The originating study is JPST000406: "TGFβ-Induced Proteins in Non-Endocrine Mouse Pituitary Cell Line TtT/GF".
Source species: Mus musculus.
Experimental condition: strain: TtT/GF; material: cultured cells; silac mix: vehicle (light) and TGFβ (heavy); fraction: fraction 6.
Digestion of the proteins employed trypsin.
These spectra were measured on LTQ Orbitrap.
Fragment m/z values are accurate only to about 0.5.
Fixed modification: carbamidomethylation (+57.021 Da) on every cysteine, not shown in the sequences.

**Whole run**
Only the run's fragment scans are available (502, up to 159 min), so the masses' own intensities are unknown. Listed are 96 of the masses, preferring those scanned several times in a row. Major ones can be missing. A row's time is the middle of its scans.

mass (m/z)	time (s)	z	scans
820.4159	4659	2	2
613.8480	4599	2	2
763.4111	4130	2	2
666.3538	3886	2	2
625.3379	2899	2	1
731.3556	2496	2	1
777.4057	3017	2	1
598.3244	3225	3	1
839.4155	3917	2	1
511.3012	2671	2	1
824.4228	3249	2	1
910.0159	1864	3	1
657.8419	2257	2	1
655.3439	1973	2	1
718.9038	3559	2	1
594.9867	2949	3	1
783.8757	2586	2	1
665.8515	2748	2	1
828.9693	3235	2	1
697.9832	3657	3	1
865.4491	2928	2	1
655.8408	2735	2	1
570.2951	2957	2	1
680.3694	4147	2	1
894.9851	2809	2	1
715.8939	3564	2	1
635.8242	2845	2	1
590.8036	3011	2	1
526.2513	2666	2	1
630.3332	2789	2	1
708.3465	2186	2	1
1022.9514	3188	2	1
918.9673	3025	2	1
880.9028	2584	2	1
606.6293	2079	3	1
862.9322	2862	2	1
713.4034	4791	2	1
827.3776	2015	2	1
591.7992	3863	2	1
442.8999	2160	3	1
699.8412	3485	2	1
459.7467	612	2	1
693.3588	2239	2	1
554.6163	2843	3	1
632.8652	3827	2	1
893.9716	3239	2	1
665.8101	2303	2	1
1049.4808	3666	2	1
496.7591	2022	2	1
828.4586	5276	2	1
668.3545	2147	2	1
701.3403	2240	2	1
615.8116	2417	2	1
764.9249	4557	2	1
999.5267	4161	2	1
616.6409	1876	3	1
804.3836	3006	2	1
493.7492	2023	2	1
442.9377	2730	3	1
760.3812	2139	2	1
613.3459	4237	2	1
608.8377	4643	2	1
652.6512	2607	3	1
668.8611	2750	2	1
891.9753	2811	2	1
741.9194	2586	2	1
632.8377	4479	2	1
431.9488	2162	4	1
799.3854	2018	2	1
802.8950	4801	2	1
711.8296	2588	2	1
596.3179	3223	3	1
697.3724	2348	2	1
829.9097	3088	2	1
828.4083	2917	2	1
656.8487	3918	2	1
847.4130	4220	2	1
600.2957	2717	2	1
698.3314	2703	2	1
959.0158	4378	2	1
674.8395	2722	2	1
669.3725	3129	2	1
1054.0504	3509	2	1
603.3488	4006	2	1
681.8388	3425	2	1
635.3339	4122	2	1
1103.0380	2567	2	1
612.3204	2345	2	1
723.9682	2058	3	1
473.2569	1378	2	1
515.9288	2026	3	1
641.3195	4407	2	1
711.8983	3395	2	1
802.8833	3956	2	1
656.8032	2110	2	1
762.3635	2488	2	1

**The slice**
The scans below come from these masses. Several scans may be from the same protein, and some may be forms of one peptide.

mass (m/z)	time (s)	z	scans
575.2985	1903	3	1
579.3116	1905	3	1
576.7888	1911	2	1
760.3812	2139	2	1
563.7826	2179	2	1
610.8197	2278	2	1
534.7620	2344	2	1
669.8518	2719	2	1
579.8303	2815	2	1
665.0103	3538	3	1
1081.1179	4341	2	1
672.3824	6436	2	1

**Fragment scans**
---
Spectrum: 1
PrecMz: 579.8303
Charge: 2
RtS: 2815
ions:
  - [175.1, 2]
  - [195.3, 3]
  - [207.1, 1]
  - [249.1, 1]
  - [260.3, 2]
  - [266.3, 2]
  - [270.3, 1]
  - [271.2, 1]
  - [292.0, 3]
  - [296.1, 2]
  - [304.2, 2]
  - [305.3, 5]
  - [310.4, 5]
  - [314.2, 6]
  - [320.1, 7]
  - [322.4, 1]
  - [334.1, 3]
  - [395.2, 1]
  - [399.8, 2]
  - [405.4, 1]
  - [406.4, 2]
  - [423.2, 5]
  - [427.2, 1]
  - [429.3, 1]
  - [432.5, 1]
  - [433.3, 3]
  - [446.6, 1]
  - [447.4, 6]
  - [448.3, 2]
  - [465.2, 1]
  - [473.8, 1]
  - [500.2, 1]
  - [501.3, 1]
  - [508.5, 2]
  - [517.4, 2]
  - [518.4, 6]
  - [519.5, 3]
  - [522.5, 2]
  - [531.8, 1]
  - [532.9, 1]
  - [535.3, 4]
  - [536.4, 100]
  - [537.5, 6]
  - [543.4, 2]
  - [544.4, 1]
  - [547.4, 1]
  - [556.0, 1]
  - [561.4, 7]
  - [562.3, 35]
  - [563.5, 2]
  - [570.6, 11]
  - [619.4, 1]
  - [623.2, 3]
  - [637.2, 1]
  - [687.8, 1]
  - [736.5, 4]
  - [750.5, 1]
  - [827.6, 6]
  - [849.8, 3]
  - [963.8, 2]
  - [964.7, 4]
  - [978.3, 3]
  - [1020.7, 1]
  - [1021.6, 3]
Peak labels: y2 = 296.1, y4 = 522.5, y6 = 736.5, y7 = 849.8, y8 = 964.7, y9 = 1021.6, b2 = 195.3, b4 = 423.2, b5 = 536.4, b5-H2O = 518.4, precursor-H2O++ = 570.6, b5-H2O isotope = 519.5, b5 isotope = 537.5
Top candidate: HGDIITIIDR(+6)
How sure: near certain
From: Proliferation marker protein Ki-67 (Mki67, E9PVX6)

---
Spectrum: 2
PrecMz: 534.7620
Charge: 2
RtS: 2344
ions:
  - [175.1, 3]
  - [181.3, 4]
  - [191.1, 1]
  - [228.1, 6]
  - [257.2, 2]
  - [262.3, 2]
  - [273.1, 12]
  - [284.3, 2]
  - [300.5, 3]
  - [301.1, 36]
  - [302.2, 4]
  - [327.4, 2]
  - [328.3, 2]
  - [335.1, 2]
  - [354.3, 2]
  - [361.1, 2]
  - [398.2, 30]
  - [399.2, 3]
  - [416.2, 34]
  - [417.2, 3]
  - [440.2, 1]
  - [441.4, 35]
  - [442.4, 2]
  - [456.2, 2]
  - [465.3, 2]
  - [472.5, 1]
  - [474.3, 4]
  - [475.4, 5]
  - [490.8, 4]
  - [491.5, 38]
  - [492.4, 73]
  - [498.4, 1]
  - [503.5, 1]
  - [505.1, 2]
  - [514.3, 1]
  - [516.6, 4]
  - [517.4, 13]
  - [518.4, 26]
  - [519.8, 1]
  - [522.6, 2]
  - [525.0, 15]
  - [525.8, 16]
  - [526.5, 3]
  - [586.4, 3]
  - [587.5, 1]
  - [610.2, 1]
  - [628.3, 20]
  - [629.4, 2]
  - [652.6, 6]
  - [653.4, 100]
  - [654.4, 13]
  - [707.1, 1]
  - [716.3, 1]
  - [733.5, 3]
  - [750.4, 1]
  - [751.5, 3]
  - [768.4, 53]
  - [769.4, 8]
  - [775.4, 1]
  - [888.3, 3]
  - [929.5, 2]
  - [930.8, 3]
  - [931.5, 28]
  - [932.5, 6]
Peak labels: y1 = 181.3, y3 = 441.4, y5 = 653.4, y5++ = 327.4, y6 = 768.4, y7 = 931.5, b2 = 301.1, b3 = 416.2, b5 = 628.3, b7 = 888.3, y6-NH3 = 751.5, b3-H2O = 398.2, a2 = 273.1, precursor-H2O++ = 525.8, b3-H2O isotope = 399.2, b3 isotope = 417.2, y3 isotope = 442.4, b5 isotope = 629.4, y5 isotope = 654.4, y6 isotope = 769.4, y7 isotope = 932.5
Top candidate: HYDPDFLR(+6)
How sure: near certain
From: N-acylethanolamine-hydrolyzing acid amidase (Naaa, Q9D7V9)

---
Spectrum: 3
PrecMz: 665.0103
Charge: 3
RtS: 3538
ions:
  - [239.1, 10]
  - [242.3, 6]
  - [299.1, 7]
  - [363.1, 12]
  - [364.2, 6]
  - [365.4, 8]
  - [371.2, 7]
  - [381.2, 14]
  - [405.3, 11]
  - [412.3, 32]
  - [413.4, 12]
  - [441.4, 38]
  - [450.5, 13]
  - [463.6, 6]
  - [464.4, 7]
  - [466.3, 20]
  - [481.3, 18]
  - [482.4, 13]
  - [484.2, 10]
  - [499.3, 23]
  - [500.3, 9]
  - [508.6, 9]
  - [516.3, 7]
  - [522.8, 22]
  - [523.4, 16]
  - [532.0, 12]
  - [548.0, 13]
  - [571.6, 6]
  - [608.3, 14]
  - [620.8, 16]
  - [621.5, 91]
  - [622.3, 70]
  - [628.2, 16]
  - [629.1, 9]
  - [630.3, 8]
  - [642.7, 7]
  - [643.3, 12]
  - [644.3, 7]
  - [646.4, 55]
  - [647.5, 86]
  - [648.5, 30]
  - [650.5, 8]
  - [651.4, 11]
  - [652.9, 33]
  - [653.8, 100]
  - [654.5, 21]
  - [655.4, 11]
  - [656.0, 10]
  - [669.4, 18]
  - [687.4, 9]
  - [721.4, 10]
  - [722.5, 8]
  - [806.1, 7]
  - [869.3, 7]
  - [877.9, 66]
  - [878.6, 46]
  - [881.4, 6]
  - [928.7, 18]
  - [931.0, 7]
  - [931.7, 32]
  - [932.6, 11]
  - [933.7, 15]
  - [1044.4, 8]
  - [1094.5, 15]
Peak labels: y3 = 365.4, y5 = 608.3, y6 = 721.4, y8 = 931.7, y8++ = 466.3, y9 = 1094.5, y9++ = 548.0, y11++ = 653.8, y15++ = 877.9, y16++ = 928.7, b2 = 239.1, b6 = 687.4, b8++ = 450.5, b9++ = 532.0, b6-H2O = 669.4, b8-H2O = 881.4, b8-H2O++ = 441.4, b9-H2O++ = 522.8, b14-H2O++ = 806.1, y8 isotope = 932.6
Top candidate: HTPVDHPDYPLLQDALR(+6)
How sure: near certain
From: Active breakpoint cluster region-related protein (Abr, Q5SSL4)

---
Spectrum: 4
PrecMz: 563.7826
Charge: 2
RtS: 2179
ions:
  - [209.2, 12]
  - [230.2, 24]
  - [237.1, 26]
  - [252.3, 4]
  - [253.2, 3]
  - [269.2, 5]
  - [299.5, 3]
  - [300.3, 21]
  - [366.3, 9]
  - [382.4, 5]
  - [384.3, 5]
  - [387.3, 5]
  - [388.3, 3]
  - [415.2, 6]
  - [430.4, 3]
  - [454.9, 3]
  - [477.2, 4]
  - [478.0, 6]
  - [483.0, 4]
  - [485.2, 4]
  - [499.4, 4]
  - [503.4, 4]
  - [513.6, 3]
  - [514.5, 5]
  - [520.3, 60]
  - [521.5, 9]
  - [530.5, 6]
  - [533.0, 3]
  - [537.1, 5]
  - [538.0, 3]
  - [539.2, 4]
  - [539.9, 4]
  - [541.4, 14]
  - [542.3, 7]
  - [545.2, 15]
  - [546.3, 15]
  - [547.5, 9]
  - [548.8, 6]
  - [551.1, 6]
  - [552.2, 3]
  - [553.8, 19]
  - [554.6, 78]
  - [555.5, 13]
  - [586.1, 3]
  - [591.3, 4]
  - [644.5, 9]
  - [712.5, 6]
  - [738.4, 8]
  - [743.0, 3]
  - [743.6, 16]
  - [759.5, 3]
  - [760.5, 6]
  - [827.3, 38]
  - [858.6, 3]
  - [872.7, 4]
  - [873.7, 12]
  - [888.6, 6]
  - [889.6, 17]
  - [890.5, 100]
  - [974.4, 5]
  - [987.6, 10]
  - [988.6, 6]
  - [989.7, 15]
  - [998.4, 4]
Peak labels: y2 = 300.3, y3 = 415.2, y4 = 530.5, y6 = 644.5, y7 = 743.6, y8 = 890.5, y9 = 989.7, b2 = 237.1, b3 = 384.3, b7 = 712.5, b8 = 827.3, b9 = 974.4, b3-H2O = 366.3, a2 = 209.2, precursor-H2O++ = 554.6
Top candidate: HVFVGGDDFK(+6)
How sure: near certain
From: Inositol-3-phosphate synthase 1 (Isyna1, Q9JHU9)

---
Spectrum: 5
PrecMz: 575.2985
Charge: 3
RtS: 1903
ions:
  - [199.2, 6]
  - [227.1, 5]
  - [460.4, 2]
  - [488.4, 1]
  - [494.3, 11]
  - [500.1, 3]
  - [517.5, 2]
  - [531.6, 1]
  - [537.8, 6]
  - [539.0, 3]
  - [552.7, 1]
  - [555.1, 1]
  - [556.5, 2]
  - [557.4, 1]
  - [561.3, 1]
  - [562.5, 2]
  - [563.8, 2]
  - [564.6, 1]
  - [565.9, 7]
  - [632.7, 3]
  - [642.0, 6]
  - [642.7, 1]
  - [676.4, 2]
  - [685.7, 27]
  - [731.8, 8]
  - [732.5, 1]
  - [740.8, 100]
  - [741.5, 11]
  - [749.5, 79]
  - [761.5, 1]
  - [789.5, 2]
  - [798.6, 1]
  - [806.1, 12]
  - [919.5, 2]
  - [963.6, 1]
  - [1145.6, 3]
Peak labels: y4 = 517.5, y8++ = 460.4, y10 = 1145.6, y11++ = 642.0, y12++ = 685.7, y13++ = 749.5, y13+++ = 500.1, y14++ = 806.1, b2 = 227.1, b9 = 963.6, b14++ = 789.5, y13-H2O+++ = 494.3, a2 = 199.2, y13-H2O++ or y13-NH3++ = 740.8
Top candidate: LIQSHPESAEDLKEK
How sure: near certain
From: Spectrin alpha chain, non-erythrocytic 1 (Sptan1, P16546)

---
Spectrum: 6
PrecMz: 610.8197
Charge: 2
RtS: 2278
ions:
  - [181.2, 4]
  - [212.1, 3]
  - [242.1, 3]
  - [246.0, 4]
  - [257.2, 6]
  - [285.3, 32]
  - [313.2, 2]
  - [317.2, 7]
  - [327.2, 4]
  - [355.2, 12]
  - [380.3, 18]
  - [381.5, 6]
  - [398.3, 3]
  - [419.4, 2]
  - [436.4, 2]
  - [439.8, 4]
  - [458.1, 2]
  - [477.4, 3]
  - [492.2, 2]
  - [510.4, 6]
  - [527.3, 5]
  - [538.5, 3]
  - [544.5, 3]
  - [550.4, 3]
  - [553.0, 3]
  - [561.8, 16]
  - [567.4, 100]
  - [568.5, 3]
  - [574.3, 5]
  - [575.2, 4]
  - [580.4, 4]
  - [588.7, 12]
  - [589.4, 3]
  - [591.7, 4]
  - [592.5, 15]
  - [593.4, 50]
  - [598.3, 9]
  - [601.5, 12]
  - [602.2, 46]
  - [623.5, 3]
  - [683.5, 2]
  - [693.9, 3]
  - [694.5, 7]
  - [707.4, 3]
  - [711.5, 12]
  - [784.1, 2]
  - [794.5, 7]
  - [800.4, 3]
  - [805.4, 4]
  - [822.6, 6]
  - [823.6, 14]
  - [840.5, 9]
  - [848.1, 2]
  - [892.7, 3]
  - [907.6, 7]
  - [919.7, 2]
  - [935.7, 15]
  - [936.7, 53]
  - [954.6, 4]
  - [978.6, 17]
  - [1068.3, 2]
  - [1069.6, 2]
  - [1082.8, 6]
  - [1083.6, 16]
Peak labels: y4 = 510.4, y5 = 623.5, y6 = 694.5, y7 = 823.6, y8 = 936.7, y9 = 1083.6, b2 = 285.3, b3 = 398.3, b4 = 527.3, b5 = 598.3, b6 = 711.5, b7 = 840.5, b8 = 954.6, y8-NH3 = 919.7, b3-H2O = 380.3, b5-H2O = 580.4, b7-H2O = 822.6, a2 = 257.2, precursor-H2O++ = 602.2
Top candidate: HFLEAIENNK(+6)
How sure: near certain
From: Zinc finger CCCH domain-containing protein 15 (Zc3h15, Q3TIV5)

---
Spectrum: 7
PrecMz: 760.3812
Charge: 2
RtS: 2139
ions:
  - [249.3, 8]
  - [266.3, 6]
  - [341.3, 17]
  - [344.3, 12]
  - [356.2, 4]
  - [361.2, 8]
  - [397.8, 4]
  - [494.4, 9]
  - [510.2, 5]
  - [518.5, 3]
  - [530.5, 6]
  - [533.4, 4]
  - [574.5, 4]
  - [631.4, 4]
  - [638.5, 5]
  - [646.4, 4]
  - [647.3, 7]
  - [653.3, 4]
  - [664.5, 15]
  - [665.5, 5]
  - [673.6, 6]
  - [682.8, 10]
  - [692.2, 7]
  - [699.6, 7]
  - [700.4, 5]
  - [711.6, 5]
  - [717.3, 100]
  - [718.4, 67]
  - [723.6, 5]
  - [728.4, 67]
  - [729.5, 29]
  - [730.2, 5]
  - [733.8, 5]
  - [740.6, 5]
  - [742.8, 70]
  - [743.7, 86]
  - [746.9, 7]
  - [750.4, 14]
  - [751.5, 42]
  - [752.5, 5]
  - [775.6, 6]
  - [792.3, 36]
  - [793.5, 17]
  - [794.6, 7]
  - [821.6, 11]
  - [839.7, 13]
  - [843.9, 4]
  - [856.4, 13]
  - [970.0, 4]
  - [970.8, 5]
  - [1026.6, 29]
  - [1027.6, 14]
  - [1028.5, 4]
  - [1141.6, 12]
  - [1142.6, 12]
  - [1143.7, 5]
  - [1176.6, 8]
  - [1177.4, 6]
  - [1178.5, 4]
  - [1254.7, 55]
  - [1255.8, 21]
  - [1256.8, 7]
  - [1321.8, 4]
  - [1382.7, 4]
Peak labels: y2 = 344.3, y4 = 574.5, y5 = 631.4, y6 = 728.4, y7 = 856.4, y9 = 1026.6, y10 = 1141.6, y11 = 1254.7, y12 = 1382.7, b2 = 266.3, b4 = 494.4, b6 = 664.5, b7 = 792.3, b11 = 1176.6, b2-NH3 = 249.3, b3-H2O = 361.2, b5-H2O = 533.4, b6-H2O = 646.4, b6-NH3 = 647.3, b7-NH3 = 775.6, b12-H2O = 1321.8, precursor-H2O++ = 751.5, b6 isotope = 665.5, y6 isotope = 729.5, b7 isotope = 793.5, y9 isotope = 1027.6, y11 isotope = 1255.8
Top candidate: HQLDGLQPGTEYR(+6)
How sure: near certain
From: Collagen alpha-1(VII) chain (Col7a1, Q63870)

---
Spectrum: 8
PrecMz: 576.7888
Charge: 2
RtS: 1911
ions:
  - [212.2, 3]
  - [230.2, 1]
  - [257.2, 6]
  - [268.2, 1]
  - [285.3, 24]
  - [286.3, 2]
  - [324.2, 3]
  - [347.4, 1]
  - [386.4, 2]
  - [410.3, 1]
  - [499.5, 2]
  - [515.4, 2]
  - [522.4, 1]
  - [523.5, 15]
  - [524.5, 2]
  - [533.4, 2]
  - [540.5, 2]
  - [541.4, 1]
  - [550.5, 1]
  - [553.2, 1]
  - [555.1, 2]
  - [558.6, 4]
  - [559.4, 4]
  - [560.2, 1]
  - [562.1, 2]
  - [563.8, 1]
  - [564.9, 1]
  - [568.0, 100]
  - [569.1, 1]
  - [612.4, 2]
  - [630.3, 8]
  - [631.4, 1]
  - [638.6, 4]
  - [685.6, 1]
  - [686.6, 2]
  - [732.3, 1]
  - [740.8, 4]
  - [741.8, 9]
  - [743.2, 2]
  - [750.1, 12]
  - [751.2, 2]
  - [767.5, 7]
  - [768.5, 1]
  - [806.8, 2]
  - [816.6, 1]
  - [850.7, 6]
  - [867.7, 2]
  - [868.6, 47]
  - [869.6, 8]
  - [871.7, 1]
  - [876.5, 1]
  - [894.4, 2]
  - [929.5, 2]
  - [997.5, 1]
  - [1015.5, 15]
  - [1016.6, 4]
Peak labels: y4 = 523.5, y5 = 638.6, y6 = 767.5, y7 = 868.6, y8 = 1015.5, b2 = 285.3, b5 = 630.3, y7-H2O = 850.7, y8-H2O++ = 499.5, b5-H2O = 612.4, a2 = 257.2, precursor-H2O++ = 568.0, y4 isotope = 524.5, b5 isotope = 631.4, y6 isotope = 768.5, y7 isotope = 869.6, y8 isotope = 1016.6
Top candidate: HFTEDIQTR(+6)
How sure: near certain
From: SRSF protein kinase 1 (Srpk1, O70551) (or a close relative)

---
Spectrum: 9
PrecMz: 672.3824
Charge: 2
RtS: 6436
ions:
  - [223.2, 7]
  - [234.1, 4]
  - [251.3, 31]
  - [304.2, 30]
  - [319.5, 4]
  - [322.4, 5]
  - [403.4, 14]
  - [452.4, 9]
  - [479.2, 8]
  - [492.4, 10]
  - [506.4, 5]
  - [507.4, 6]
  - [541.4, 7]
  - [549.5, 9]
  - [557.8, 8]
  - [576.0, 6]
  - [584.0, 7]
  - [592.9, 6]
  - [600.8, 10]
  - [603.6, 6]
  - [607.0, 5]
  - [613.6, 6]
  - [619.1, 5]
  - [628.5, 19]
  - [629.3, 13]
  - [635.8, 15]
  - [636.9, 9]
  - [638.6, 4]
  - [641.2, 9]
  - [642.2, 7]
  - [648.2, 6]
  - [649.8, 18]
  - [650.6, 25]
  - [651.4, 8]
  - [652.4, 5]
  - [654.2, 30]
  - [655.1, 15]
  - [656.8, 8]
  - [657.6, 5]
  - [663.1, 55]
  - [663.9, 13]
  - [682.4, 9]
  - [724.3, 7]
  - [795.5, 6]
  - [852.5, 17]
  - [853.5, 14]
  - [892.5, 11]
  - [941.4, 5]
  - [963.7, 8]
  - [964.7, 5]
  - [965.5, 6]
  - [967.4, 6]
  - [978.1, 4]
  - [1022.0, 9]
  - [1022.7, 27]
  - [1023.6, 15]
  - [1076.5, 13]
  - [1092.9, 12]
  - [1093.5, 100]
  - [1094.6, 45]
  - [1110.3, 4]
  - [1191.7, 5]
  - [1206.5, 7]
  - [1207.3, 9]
Peak labels: y4 = 452.4, y6 = 682.4, y7 = 795.5, y8 = 852.5, y9 = 965.5, y10 = 1022.7, y11 = 1093.5, b2 = 251.3, b3 = 322.4, b5 = 492.4, b6 = 549.5, b9 = 892.5, b10 = 963.7, b11 = 1076.5, b12 = 1191.7, b3-H2O = 304.2, a2 = 223.2, precursor-H2O++ = 663.1, b10 isotope = 964.7, y10 isotope = 1023.6, y11 isotope = 1094.6
Top candidate: HLAGLGLTEAIDK(+6)
How sure: near certain
From: Serpin H1 (Serpinh1, P19324)

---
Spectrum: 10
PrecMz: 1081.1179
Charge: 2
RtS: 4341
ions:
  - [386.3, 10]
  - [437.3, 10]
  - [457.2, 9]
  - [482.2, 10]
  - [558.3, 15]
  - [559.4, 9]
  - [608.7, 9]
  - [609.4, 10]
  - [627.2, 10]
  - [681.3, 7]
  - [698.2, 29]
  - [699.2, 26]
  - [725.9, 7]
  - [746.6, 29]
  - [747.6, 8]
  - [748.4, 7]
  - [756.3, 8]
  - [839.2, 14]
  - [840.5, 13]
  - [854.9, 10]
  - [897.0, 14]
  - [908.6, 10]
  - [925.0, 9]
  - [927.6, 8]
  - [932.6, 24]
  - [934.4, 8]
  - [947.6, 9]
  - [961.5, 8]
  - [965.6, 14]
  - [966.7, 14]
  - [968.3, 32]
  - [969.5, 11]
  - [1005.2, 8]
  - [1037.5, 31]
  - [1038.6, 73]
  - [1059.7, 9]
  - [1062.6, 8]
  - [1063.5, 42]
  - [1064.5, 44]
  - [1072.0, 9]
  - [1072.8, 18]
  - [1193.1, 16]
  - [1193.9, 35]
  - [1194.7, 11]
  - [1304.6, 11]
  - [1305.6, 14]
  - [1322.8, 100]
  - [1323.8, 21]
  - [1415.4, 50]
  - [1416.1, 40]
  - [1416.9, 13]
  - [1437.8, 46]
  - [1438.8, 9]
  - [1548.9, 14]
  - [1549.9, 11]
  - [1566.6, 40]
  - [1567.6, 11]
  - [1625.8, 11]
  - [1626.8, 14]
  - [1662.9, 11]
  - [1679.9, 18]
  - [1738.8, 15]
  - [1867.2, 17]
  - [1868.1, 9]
Peak labels: y7 = 746.6, y8 = 908.6, y9 = 965.6, y12 = 1193.9, y13 = 1322.8, y14 = 1437.8, y15 = 1566.6, y16 = 1679.9, y16++ = 840.5, y17++ = 897.0, y18++ = 932.6, b5 = 482.2, b14 = 1415.4, b16 = 1625.8, b17 = 1738.8, b18 = 1867.2, b18++ = 934.4, b20++ = 1005.2, y9-H2O = 947.6, y10-NH3 = 1062.6, y13-H2O = 1304.6, y13-NH3 = 1305.6, y15-H2O = 1548.9, y16-NH3 = 1662.9, b11-H2O = 1064.5, y19++ or b9 = 968.3, precursor-H2O++ = 1072.0, y7 isotope = 747.6, y12 isotope = 1194.7, y13 isotope = 1323.8, y14 isotope = 1438.8, y15-H2O isotope = 1549.9, y15 isotope = 1567.6, b16 isotope = 1626.8, b18 isotope = 1868.1
Top candidate: LLAALLEDEGGNGR(+6)PLLQAAK(+6)
How sure: near certain
From: Talin-1 (Tln1, P26039)

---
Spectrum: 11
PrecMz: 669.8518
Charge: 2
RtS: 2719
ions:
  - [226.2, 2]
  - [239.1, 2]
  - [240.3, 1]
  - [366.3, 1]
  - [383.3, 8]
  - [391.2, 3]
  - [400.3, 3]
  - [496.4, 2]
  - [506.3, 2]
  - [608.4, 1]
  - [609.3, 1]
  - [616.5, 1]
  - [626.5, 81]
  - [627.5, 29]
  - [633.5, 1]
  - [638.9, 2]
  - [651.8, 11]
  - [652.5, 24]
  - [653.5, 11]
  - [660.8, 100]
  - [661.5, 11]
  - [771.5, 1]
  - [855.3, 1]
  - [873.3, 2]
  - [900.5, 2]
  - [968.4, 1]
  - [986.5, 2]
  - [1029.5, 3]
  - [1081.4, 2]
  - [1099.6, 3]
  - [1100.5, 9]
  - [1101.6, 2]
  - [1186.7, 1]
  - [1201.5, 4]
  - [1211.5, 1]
Peak labels: y9 = 1029.5, y10 = 1100.5, y11 = 1201.5, b2 = 239.1, b9 = 986.5, b10 = 1099.6, y9-H2O++ = 506.3, b9-H2O = 968.4, precursor-H2O++ = 660.8, y10 isotope = 1101.6
Top candidate: HTAEEYAALLSK(+6)
How sure: near certain
From: NmrA-like family domain-containing protein 1 (Nmral1, Q8K2T1)

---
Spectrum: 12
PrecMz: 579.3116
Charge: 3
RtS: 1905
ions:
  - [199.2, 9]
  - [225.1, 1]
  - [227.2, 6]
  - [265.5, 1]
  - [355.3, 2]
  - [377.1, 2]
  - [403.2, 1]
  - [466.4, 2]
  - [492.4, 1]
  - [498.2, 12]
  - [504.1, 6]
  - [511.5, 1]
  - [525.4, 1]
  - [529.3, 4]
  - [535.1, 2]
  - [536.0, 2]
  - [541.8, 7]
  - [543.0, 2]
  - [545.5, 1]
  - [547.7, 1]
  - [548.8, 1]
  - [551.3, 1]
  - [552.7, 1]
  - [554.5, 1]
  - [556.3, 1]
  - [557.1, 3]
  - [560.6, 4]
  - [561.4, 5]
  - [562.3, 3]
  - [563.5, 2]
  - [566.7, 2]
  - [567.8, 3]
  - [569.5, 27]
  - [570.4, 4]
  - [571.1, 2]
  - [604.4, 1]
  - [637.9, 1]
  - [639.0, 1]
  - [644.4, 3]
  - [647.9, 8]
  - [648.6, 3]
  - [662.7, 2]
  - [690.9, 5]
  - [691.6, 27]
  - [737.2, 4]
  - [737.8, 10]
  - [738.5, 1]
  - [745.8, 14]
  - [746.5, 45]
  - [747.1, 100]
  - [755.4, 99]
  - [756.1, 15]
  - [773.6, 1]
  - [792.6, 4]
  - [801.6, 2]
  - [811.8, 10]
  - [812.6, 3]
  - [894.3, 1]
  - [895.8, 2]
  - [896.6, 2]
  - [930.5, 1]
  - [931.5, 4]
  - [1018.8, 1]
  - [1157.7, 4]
Relative to scan 5, the neutral mass is about 12.04 Da heavier. Shared peaks include that scan's b2. Moved by the same mass, divided by the ion's charge: that scan's y4 to 529.3, y10 to 1157.7, y11++ to 647.9, y12++ to 691.6, y13++ to 755.4.
Peak labels: y4 = 529.3, y5 = 644.4, y8 = 931.5, y10 = 1157.7, y11++ = 647.9, y12++ = 691.6, y13++ = 755.4, y13+++ = 504.1, y14++ = 811.8, y14+++ = 541.8, b2 = 227.2, b14++ = 792.6, y13-H2O++ = 746.5, y13-H2O+++ = 498.2, b5-H2O = 561.4, a2 = 199.2
Top candidate: LIQSHPESAEDLK(+6)EK(+6)
How sure: near certain
From: Spectrin alpha chain, non-erythrocytic 1 (Sptan1, P16546)

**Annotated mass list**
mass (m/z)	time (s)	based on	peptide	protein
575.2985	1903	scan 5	LIQSHPESAEDLKEK	Sptan1
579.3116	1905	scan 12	LIQSHPESAEDLK(+6)EK(+6)	Sptan1
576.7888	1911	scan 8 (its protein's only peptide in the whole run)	HFTEDIQTR(+6)	Srpk1 (or a close relative) (rests on one peptide)
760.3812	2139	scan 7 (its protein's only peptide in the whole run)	HQLDGLQPGTEYR(+6)	Col7a1 (rests on one peptide)
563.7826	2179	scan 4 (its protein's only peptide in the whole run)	HVFVGGDDFK(+6)	Isyna1 (rests on one peptide)
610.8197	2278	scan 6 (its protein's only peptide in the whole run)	HFLEAIENNK(+6)	Zc3h15 (rests on one peptide)
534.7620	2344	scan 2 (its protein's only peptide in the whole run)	HYDPDFLR(+6)	Naaa (rests on one peptide)
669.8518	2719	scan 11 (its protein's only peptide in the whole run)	HTAEEYAALLSK(+6)	Nmral1 (rests on one peptide)
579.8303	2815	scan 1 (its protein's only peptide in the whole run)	HGDIITIIDR(+6)	Mki67 (rests on one peptide)
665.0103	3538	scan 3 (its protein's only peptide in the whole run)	HTPVDHPDYPLLQDALR(+6)	Abr (rests on one peptide)
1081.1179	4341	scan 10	LLAALLEDEGGNGR(+6)PLLQAAK(+6)	Tln1
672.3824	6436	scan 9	HLAGLGLTEAIDK(+6)	Serpinh1